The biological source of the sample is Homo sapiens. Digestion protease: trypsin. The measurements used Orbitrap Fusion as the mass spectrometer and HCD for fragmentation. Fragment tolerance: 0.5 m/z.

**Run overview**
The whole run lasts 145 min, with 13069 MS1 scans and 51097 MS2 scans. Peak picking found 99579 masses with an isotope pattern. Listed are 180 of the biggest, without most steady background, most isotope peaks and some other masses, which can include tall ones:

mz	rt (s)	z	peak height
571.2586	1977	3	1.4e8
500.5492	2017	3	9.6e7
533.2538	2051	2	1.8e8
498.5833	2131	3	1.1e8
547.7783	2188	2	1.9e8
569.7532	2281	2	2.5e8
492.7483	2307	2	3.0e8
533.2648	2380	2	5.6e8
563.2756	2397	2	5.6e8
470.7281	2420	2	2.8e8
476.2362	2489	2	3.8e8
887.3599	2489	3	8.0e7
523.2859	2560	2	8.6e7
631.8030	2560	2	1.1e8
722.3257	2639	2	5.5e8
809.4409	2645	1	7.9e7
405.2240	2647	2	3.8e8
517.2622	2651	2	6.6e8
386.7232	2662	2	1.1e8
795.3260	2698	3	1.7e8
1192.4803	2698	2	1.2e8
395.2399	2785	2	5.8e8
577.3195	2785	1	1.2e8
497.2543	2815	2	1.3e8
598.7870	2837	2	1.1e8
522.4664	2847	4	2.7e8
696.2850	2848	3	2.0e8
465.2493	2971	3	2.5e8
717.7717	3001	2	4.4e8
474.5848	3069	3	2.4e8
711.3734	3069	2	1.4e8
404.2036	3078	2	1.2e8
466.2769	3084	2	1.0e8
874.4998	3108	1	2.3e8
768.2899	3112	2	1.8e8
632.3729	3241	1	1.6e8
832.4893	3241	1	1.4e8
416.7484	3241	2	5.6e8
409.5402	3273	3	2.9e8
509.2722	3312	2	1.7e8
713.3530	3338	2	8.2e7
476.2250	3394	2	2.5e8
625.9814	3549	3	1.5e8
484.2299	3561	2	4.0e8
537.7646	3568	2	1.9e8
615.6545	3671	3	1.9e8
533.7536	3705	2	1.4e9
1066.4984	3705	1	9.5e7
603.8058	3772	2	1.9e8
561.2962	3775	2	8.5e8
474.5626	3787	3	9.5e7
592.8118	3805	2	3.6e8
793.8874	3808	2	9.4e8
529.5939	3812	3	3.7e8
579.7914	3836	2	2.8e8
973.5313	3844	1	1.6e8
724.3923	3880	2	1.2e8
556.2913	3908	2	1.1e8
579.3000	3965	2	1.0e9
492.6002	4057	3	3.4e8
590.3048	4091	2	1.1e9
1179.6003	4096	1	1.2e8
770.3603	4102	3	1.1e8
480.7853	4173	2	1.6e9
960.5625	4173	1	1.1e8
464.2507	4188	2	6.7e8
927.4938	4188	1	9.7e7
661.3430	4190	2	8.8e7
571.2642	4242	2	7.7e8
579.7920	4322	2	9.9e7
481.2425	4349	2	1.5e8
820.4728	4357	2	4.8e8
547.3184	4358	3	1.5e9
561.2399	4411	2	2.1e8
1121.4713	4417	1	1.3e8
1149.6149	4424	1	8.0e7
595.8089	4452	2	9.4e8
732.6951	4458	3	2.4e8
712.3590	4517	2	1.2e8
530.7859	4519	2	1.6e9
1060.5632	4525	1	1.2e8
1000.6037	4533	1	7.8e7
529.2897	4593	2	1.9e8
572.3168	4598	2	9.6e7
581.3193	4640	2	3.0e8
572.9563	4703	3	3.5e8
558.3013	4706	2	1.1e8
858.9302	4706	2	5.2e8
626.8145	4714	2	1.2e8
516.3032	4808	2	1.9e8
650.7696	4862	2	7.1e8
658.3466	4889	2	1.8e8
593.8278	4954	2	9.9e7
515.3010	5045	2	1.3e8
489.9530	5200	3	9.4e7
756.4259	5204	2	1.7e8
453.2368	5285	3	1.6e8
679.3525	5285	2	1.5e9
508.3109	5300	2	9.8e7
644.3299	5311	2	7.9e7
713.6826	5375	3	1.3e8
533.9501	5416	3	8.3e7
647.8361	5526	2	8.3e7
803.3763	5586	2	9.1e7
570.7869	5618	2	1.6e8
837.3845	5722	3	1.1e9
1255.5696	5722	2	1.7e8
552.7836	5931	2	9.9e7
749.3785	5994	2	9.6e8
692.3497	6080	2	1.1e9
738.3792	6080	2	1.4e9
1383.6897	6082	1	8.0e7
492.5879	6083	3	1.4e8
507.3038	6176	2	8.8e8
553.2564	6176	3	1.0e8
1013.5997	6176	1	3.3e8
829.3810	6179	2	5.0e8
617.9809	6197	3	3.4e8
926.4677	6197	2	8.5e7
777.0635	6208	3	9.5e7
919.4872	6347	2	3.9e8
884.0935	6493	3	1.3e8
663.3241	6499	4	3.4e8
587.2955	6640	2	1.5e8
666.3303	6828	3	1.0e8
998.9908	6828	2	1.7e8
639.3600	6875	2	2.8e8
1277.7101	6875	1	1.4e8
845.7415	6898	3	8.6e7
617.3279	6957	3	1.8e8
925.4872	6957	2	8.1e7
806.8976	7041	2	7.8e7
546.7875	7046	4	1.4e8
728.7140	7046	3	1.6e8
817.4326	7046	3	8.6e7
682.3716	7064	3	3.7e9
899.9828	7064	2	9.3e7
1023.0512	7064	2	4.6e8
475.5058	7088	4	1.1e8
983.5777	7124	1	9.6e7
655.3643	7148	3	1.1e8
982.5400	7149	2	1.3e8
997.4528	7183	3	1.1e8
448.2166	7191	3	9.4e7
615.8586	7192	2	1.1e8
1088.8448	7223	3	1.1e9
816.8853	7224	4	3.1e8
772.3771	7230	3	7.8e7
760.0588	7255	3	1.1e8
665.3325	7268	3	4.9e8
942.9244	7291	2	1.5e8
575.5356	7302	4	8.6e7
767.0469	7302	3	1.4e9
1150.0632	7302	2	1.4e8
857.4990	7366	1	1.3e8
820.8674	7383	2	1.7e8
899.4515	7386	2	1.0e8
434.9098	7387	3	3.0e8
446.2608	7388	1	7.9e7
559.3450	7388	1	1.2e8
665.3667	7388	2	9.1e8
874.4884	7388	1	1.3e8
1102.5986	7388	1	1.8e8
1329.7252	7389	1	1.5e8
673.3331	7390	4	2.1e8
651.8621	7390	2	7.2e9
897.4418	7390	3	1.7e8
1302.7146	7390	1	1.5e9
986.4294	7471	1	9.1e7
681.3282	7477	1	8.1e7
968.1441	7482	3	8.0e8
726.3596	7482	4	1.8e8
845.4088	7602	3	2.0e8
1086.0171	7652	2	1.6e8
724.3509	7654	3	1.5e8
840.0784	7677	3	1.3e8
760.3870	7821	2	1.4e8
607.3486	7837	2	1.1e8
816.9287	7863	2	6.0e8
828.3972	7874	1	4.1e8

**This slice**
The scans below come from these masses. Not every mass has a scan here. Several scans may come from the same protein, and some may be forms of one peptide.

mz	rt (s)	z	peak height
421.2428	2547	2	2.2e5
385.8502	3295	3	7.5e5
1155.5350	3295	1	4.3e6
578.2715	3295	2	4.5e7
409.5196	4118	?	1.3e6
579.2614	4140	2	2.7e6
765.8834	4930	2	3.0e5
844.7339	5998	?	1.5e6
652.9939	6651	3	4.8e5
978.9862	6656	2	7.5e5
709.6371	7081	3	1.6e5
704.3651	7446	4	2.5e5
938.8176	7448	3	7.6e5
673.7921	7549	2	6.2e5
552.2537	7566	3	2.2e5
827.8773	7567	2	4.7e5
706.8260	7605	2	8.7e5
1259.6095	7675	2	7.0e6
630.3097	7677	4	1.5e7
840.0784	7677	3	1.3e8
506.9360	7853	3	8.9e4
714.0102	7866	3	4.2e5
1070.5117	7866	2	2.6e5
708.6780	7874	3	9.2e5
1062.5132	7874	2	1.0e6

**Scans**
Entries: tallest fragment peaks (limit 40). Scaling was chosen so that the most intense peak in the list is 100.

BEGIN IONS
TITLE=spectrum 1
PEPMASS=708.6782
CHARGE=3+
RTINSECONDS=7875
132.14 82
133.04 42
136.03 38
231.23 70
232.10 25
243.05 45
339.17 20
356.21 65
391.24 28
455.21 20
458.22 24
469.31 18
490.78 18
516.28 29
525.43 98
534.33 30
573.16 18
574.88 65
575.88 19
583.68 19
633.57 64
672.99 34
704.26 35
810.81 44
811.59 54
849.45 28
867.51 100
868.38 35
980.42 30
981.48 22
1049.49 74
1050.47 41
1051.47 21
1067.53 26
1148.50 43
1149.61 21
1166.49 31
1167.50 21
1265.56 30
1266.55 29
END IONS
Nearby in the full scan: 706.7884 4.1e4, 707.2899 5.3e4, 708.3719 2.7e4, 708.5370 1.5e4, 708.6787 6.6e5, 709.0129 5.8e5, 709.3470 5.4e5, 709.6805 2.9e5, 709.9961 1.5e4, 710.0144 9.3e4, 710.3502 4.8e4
Proposed peptides:
  MPC[+57.0215]AEDYLSVVLNQLC[+57.0215]VL (0.99)
From: Albumin (ALB, P02768)
Matched peaks: 867.51 (b15²⁺); 525.43 (b9-H2O²⁺); 132.14 (y1); 231.23 (y2); 574.88 (b10-H2O²⁺); 633.57 (b11²⁺); 810.81 (b14²⁺); 1148.50 (b10-H2O); 136.03 (Y immonium); 704.26 (b6); 1166.49 (b10); 980.42 (b8); 534.33 (b9²⁺); 1265.56 (b11); 1266.55 (b11 M+1); 391.24 (y3); 1067.53 (b9); 981.48 (b8 M+1); 1167.50 (b10 M+1); 1149.61 (b10-H2O M+1); 583.68 (b10²⁺); 490.78 (b8²⁺)

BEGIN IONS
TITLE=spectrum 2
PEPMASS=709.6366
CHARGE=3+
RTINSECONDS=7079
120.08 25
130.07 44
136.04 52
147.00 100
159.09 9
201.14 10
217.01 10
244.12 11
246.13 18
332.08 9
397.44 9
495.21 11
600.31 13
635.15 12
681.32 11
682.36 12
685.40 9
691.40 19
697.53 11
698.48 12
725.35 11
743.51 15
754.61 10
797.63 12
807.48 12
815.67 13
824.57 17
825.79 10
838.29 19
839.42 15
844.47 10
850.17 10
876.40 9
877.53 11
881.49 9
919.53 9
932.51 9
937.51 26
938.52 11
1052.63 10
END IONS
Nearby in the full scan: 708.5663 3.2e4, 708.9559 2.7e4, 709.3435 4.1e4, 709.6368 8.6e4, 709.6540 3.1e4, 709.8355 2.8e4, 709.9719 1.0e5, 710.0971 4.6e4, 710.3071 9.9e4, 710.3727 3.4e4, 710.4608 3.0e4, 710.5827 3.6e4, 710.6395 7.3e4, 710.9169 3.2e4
Proposed peptides:
  GNDDHWIVDTDYDTYAVQ (0.90)
From: Retinol-binding protein 4 (RBP4, P02753)
Matched peaks: 147.00 (y1); 136.04 (Y immonium); 130.07 (y1-NH3); 937.51 (b8); 838.29 (b7); 246.13 (y2); 824.57 (b14²⁺); 635.15 (b11²⁺); 725.35 (b6); 938.52 (b8 M+1); 932.51 (b16-H2O²⁺); 159.09 (W immonium)

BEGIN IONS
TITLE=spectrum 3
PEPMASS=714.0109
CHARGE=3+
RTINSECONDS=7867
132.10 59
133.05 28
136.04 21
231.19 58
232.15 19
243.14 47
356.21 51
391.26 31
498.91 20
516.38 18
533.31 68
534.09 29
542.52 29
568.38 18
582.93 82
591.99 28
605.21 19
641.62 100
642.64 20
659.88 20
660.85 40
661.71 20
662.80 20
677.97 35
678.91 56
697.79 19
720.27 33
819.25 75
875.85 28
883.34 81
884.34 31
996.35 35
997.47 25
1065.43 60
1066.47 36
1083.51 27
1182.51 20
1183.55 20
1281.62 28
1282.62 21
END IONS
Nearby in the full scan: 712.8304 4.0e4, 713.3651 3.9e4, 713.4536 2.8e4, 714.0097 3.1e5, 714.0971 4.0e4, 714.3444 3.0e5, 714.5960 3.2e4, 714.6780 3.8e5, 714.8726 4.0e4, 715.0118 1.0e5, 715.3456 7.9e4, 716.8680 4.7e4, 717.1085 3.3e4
Against scan 1, the neutral mass is about 16.00 Da heavier. The peaks in common include that scan's y1, y2 and y3. Moved by the same mass, divided by the ion's charge: that scan's b6 to 720.27, b8 to 996.35, b8²⁺ to 498.91, b9 to 1083.51, b9²⁺ to 542.52.
Proposed peptides:
  M[+15.9949]PC[+57.0215]AEDYLSVVLNQLC[+57.0215]VL (0.98)
From: Albumin (ALB, P02768)
Matched peaks: 641.62 (b11²⁺); 582.93 (b10-H2O²⁺); 883.34 (b7); 819.25 (b14²⁺); 533.31 (b9-H2O²⁺); 1065.43 (b9-H2O); 132.10 (y1); 231.19 (y2); 1066.47 (b9-H2O M+1); 996.35 (b8); 720.27 (b6); 884.34 (b7 M+1); 391.26 (y3); 542.52 (b9²⁺); 591.99 (b10²⁺); 875.85 (b15²⁺); 1281.62 (b11); 1083.51 (b9); 997.47 (b8 M+1); 136.04 (Y immonium); 1282.62 (b11 M+1); 1182.51 (b10); 498.91 (b8²⁺); 697.79 (b12²⁺); 605.21 (b5)

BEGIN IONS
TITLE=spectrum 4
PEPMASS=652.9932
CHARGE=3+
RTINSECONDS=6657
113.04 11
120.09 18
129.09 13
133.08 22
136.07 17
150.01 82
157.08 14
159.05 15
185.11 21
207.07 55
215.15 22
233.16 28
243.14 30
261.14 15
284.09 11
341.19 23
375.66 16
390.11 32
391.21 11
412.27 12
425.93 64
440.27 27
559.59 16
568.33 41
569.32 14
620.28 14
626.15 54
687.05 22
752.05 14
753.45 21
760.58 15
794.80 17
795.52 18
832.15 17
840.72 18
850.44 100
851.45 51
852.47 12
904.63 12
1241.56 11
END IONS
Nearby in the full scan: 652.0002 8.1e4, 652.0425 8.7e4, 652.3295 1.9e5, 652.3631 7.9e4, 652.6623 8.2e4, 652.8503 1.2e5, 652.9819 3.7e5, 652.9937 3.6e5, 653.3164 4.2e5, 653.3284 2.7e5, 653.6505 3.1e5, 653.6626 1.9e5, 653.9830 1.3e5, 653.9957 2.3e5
Proposed peptides:
  LEFIVSTGPYPSESAMTK (0.60)
From: Protein-glutamine gamma-glutamyltransferase E (TGM3, Q08188), if the peptide is right
Matched peaks: 850.44 (y8); 425.93 (y8²⁺); 851.45 (y8 M+1); 390.11 (b3); 243.14 (b2); 215.15 (a2); 753.45 (y7); 120.09 (F immonium); 136.07 (Y immonium); 129.09 (y1-H2O); 391.21 (b3 M+1)

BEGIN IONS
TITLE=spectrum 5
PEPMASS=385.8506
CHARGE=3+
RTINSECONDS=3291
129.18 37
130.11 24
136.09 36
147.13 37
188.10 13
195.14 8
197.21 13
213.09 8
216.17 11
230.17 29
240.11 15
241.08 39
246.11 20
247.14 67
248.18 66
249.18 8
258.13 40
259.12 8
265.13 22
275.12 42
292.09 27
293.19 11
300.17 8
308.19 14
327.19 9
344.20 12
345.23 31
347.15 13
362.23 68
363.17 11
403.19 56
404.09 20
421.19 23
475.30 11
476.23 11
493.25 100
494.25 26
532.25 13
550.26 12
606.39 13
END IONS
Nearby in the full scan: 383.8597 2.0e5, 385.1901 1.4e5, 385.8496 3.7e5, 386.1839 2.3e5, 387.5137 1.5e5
Proposed peptides:
  EYQELMNTK (0.99)
From: Keratin, type II cytoskeletal 5 (KRT5, P13647) (or a close relative), a common contaminant
Matched peaks: 493.25 (y4); 362.23 (y3); 247.14 (y4²⁺); 248.18 (y2); 403.19 (b3-H2O); 129.18 (y1-H2O); 147.13 (y1); 136.09 (Y immonium); 230.17 (y2-H2O); 494.25 (y4 M+1); 421.19 (b3); 265.13 (a2); 404.09 (b3-H2O M+1); 606.39 (y5); 532.25 (b4-H2O); 550.26 (b4); 344.20 (y3-H2O); 363.17 (y3 M+1)

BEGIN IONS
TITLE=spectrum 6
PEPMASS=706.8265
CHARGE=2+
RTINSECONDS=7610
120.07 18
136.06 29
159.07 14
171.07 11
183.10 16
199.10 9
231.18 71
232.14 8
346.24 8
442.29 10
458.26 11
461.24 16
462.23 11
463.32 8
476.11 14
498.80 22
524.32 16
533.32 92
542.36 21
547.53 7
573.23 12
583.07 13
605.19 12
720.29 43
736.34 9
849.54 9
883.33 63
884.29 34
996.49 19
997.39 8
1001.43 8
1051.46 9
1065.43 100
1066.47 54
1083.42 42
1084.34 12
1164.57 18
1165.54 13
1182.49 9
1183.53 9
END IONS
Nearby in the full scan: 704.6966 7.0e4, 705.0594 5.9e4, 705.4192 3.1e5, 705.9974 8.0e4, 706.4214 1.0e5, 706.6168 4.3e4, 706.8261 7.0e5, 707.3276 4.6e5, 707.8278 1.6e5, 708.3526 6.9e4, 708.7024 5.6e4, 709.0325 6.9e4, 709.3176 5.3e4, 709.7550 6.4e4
Against scan 3, this peptide measures about 727.37 Da lighter. The peaks in common include that scan's b5, b6, b7, b8, b9, b10 and y2.
Proposed peptides:
  M[+15.9949]PC[+57.0215]AEDYLSVVL (0.98)
From: Albumin (ALB, P02768)
Matched peaks: 1065.43 (b9-H2O); 231.18 (y2); 883.33 (b7); 1066.47 (b9-H2O M+1); 720.29 (b6); 1083.42 (b9); 884.29 (b7 M+1); 136.06 (Y immonium); 996.49 (b8); 1164.57 (b10-H2O); 120.07 (a1); 476.11 (b4); 1165.54 (b10-H2O M+1); 1084.34 (b9 M+1); 605.19 (b5); 458.26 (b4-H2O); 1182.49 (b10); 997.39 (b8 M+1)

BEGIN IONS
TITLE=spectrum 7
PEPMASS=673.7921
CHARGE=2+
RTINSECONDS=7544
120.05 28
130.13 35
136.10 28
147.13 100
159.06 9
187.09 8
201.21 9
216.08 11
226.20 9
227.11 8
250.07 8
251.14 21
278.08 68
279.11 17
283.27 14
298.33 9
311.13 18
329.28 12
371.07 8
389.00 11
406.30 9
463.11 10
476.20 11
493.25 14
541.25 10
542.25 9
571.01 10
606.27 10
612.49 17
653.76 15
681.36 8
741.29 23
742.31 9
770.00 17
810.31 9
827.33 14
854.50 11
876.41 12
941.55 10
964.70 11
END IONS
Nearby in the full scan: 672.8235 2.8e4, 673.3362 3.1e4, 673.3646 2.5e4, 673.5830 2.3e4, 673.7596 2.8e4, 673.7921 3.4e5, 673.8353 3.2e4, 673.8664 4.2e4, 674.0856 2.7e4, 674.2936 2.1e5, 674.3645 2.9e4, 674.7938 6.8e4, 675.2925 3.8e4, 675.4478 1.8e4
Proposed peptides:
  MFFDAELSQMQ (0.99)
From: Keratin, type II cytoskeletal 5 (KRT5, P13647) (or a close relative), a common contaminant
Matched peaks: 147.13 (y1); 278.08 (y2); 130.13 (y1-NH3); 120.05 (F immonium); 741.29 (b6); 251.14 (a2); 279.11 (b2); 493.25 (y4); 854.50 (b7); 476.20 (y4-NH3); 606.27 (y5); 541.25 (b4); 941.55 (b8); 742.31 (b6 M+1); 406.30 (y3)

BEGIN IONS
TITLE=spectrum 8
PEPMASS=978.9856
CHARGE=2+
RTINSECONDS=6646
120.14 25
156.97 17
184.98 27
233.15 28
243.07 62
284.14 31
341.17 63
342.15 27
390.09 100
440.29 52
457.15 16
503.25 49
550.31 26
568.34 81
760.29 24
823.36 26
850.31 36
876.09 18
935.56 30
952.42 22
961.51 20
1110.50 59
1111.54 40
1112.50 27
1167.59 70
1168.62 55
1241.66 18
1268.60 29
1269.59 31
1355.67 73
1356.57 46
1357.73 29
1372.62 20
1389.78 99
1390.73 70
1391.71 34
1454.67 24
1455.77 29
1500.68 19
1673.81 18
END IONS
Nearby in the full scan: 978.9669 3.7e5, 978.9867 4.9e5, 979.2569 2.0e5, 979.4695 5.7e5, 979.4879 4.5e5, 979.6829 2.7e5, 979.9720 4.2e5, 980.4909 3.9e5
Proposed peptides:
  LEFIVSTGPYPSESAMTK (0.90)
From: Protein-glutamine gamma-glutamyltransferase E (TGM3, Q08188)
Matched peaks: 390.09 (b3); 1355.67 (y13); 1167.59 (y11); 243.07 (b2); 1110.50 (y10); 1168.62 (y11 M+1); 503.25 (b4); 1356.57 (y13 M+1); 1111.54 (y10 M+1); 850.31 (y8); 1268.60 (y12); 120.14 (F immonium); 1454.67 (y14)

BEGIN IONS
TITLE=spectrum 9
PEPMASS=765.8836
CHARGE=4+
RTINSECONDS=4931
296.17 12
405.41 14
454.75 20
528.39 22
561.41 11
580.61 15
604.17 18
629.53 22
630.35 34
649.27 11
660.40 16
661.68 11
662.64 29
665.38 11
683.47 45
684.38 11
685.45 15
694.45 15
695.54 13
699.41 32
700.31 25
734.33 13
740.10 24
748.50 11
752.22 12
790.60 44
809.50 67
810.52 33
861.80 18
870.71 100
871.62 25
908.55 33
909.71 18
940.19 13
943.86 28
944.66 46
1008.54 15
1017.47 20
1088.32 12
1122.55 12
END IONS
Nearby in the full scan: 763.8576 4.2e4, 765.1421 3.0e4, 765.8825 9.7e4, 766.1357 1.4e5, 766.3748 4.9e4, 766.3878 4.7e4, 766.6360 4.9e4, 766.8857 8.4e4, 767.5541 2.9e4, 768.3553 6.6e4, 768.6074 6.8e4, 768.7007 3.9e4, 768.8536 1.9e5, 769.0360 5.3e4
Proposed peptides: no confident match

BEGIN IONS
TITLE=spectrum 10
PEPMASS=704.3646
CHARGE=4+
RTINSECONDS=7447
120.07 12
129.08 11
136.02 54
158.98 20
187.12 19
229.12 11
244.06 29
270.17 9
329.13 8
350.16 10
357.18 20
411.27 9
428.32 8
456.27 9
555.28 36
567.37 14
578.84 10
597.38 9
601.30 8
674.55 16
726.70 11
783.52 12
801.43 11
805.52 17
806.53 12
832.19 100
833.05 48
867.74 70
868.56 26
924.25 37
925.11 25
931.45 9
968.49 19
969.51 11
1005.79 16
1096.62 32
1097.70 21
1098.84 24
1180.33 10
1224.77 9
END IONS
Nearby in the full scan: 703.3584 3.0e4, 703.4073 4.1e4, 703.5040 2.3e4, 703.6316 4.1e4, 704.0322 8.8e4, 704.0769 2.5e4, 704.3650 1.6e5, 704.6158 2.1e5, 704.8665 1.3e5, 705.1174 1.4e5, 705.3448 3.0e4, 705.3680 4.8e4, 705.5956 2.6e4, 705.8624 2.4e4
Proposed peptides:
  DAGLVYDAYLAPNNLKPVVAEFYGSK (0.99)
From: Serotransferrin (TF, P02787)
Matched peaks: 832.19 (y15²⁺); 867.74 (y16²⁺); 136.02 (Y immonium); 924.25 (y17²⁺); 555.28 (y15³⁺); 1096.62 (y10); 244.06 (b3); 1098.84 (y20²⁺ or b21-H2O²⁺); 1097.70 (y10 M+1); 357.18 (b4); 187.12 (b2); 968.49 (b9); 805.52 (b8); 1005.79 (y18²⁺); 783.52 (y14²⁺); 120.07 (F immonium); 801.43 (y7); 726.70 (y13²⁺); 969.51 (b9 M+1); 129.08 (y1-H2O); 1180.33 (y21²⁺); 578.84 (y16³⁺); 456.27 (b5); 1224.77 (y11); 601.30 (y5); 428.32 (a5)

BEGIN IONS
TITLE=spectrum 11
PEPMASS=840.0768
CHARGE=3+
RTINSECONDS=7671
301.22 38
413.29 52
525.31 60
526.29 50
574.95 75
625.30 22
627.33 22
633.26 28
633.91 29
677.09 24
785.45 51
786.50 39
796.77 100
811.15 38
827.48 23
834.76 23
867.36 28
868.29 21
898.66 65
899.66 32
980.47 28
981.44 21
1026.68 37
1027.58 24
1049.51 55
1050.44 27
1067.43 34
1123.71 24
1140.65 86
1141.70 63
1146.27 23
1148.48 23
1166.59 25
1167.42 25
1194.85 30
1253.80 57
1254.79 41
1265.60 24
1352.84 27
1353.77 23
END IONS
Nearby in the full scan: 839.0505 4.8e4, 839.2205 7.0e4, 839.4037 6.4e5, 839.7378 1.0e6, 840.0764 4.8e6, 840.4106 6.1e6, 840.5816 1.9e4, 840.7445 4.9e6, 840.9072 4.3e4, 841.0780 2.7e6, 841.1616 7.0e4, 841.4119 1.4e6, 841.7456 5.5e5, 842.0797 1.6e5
Relative to scan 1, the neutral mass is about 394.20 Da heavier. Recurring here: that scan's b8, b9, b10, b11, b11²⁺ and b14²⁺. Shifted by that mass: scan 1's y2 to 625.30 (y5 here), y3 to 785.45 (y6 here).
Proposed peptides:
  MPC[+57.0215]AEDYLSVVLNQLC[+57.0215]VLHEK (0.99)
From: Albumin (ALB, P02768)
Matched peaks: 796.77 (y20³⁺); 1140.65 (y9); 574.95 (b10-H2O²⁺); 898.66 (y7); 1141.70 (y9 M+1); 1253.80 (y10); 1049.51 (b9-H2O); 413.29 (y3); 785.45 (y6); 1254.79 (y10 M+1); 811.15 (b14²⁺); 1026.68 (y8); 1067.43 (b9); 899.66 (y7 M+1); 867.36 (b7); 980.47 (b8); 633.26 (b11²⁺); 1352.84 (y11); 1050.44 (b9-H2O M+1); 1166.59 (b10); 1265.60 (b11); 1027.58 (y8 M+1); 677.09 (y11²⁺); 1123.71 (y9-NH3); 1353.77 (y11 M+1); 1148.48 (b10-H2O); 627.33 (y10²⁺); 625.30 (y5); 981.44 (b8 M+1)

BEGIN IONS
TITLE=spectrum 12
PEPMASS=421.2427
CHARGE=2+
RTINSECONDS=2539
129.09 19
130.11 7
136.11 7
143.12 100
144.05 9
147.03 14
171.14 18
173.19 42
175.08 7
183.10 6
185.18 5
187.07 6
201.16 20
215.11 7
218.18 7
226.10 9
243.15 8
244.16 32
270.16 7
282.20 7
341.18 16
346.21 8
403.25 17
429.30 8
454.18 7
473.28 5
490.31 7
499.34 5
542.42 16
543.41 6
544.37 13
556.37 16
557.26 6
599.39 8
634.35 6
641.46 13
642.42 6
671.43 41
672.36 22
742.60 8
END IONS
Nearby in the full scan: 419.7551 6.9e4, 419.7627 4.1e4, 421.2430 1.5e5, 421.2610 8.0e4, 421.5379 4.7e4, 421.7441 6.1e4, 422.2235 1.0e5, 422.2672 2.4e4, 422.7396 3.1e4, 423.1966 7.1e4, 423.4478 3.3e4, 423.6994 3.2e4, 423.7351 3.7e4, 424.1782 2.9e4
Proposed peptides:
  GIDGPAIAK (0.99)
From: Complement factor H (CFH, P08603)
Matched peaks: 143.12 (a2); 671.43 (y7); 672.36 (y7 M+1); 201.16 (y2-NH3); 129.09 (y1-H2O); 171.14 (b2); 556.37 (y6); 147.03 (y1); 218.18 (y2); 557.26 (y6 M+1); 499.34 (y5)

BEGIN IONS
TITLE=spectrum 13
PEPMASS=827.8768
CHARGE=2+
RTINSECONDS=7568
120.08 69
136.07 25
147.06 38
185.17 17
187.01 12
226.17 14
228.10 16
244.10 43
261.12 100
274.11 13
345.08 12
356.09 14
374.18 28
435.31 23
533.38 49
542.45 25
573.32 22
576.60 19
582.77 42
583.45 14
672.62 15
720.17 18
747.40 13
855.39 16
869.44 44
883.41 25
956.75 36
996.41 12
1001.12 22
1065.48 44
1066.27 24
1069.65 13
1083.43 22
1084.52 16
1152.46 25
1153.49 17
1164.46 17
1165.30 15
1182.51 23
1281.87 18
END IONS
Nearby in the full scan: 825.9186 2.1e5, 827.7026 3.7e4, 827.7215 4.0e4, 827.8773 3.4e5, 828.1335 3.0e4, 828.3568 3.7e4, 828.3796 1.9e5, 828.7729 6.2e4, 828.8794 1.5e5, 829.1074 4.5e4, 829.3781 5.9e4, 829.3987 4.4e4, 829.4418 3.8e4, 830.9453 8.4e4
Against scan 6, this peptide measures about 242.10 Da heavier. Shared peaks include that scan's b6, b7, b8, b9 and b10.
Proposed peptides:
  M[+15.9949]PC[+57.0215]AEDYLSVVLNQ (0.95)
From: Albumin (ALB, P02768)
Matched peaks: 261.12 (y2); 120.08 (a1); 1065.48 (b9-H2O); 244.10 (y2-NH3); 147.06 (y1); 374.18 (y3); 136.07 (Y immonium); 883.41 (b7); 1182.51 (b10); 1083.43 (b9); 720.17 (b6); 1164.46 (b10-H2O); 1084.52 (b9 M+1); 1165.30 (b10-H2O M+1); 996.41 (b8)

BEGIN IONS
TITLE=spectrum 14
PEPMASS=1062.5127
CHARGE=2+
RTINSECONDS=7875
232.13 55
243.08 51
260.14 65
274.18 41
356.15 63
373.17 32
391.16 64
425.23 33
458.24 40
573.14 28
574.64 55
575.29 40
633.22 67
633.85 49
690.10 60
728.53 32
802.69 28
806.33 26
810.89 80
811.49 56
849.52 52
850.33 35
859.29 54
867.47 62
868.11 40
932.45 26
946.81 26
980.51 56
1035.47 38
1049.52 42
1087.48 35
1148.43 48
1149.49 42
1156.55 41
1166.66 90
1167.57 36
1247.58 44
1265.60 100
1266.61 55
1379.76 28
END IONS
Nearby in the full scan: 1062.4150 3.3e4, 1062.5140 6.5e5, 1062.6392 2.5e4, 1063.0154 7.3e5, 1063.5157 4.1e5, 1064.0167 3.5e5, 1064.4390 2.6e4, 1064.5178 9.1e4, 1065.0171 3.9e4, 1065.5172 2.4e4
The same neutral mass as scan 1, at another charge and at about the same time. Recurring here: that scan's b8, b10, b11 and y3.
Proposed peptides:
  MPC[+57.0215]AEDYLSVVLNQLC[+57.0215]VL (0.90)
From: Albumin (ALB, P02768)
Matched peaks: 1265.60 (b11); 1166.66 (b10); 391.16 (y3); 867.47 (b7); 980.51 (b8); 1266.61 (b11 M+1); 1247.58 (b11-H2O); 1049.52 (b9-H2O); 1167.57 (b10 M+1); 728.53 (y6-H2O); 373.17 (y3-H2O)

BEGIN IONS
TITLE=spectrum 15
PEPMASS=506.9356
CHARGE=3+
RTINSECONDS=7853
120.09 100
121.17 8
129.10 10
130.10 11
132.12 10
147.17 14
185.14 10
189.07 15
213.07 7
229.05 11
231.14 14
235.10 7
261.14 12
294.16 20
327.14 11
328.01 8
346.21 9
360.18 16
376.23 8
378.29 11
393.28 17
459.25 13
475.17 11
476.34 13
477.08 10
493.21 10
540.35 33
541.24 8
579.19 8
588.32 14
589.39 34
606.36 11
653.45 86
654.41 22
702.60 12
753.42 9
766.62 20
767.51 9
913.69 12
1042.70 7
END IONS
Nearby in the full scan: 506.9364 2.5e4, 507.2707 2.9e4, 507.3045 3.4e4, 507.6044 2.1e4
Proposed peptides:
  IDFTEFLLM[+15.9949]VFK (0.99)
From: Filaggrin (FLG, P20930), a common contaminant
Matched peaks: 120.09 (F immonium); 653.45 (y5); 540.35 (y4); 654.41 (y5 M+1); 294.16 (y2); 766.62 (y6); 393.28 (y3); 147.17 (y1); 588.32 (b5-H2O); 459.25 (b4-H2O); 913.69 (y7); 130.10 (y1-NH3); 229.05 (b2); 606.36 (b5); 129.10 (y1-H2O); 753.42 (b6); 767.51 (y6 M+1); 541.24 (y4 M+1); 376.23 (b3); 1042.70 (y8)

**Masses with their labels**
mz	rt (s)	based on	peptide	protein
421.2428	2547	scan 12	GIDGPAIAK	CFH
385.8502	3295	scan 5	EYQELMNTK	KRT5 (or a close relative), a contaminant
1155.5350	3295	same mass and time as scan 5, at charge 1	EYQELMNTK	KRT5 (or a close relative), a contaminant
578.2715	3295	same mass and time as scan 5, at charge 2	EYQELMNTK	KRT5 (or a close relative), a contaminant
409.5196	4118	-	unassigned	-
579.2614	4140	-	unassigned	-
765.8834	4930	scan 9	unassigned	-
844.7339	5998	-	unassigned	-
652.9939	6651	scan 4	LEFIVSTGPYPSESAMTK (uncertain)	TGM3, if the peptide is right
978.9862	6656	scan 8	LEFIVSTGPYPSESAMTK	TGM3
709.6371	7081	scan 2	GNDDHWIVDTDYDTYAVQ	RBP4
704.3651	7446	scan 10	DAGLVYDAYLAPNNLKPVVAEFYGSK	TF
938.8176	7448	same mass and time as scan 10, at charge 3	DAGLVYDAYLAPNNLKPVVAEFYGSK	TF
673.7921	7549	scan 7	MFFDAELSQMQ	KRT5 (or a close relative), a contaminant
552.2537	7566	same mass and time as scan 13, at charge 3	M[+15.9949]PC[+57.0215]AEDYLSVVLNQ	ALB
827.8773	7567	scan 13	M[+15.9949]PC[+57.0215]AEDYLSVVLNQ	ALB
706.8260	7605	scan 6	M[+15.9949]PC[+57.0215]AEDYLSVVL	ALB
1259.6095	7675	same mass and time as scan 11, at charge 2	MPC[+57.0215]AEDYLSVVLNQLC[+57.0215]VLHEK	ALB
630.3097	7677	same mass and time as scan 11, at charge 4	MPC[+57.0215]AEDYLSVVLNQLC[+57.0215]VLHEK	ALB
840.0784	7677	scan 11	MPC[+57.0215]AEDYLSVVLNQLC[+57.0215]VLHEK	ALB
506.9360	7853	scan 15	IDFTEFLLM[+15.9949]VFK	FLG, a contaminant
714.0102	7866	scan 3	M[+15.9949]PC[+57.0215]AEDYLSVVLNQLC[+57.0215]VL	ALB
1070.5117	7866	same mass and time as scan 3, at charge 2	M[+15.9949]PC[+57.0215]AEDYLSVVLNQLC[+57.0215]VL	ALB
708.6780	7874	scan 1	MPC[+57.0215]AEDYLSVVLNQLC[+57.0215]VL	ALB
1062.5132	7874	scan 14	MPC[+57.0215]AEDYLSVVLNQLC[+57.0215]VL	ALB

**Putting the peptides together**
- Scans 1, 3, 6, 11, 13 and 14: 4 peptides of Albumin (ALB, P02768). These scans cover residues 470-490 of its 609 residues.
- Scans 5 and 7: 2 peptides of Keratin, type II cytoskeletal 5 (KRT5, P13647), a common contaminant. These scans cover residues 305-315 and 452-460 of its 590 residues.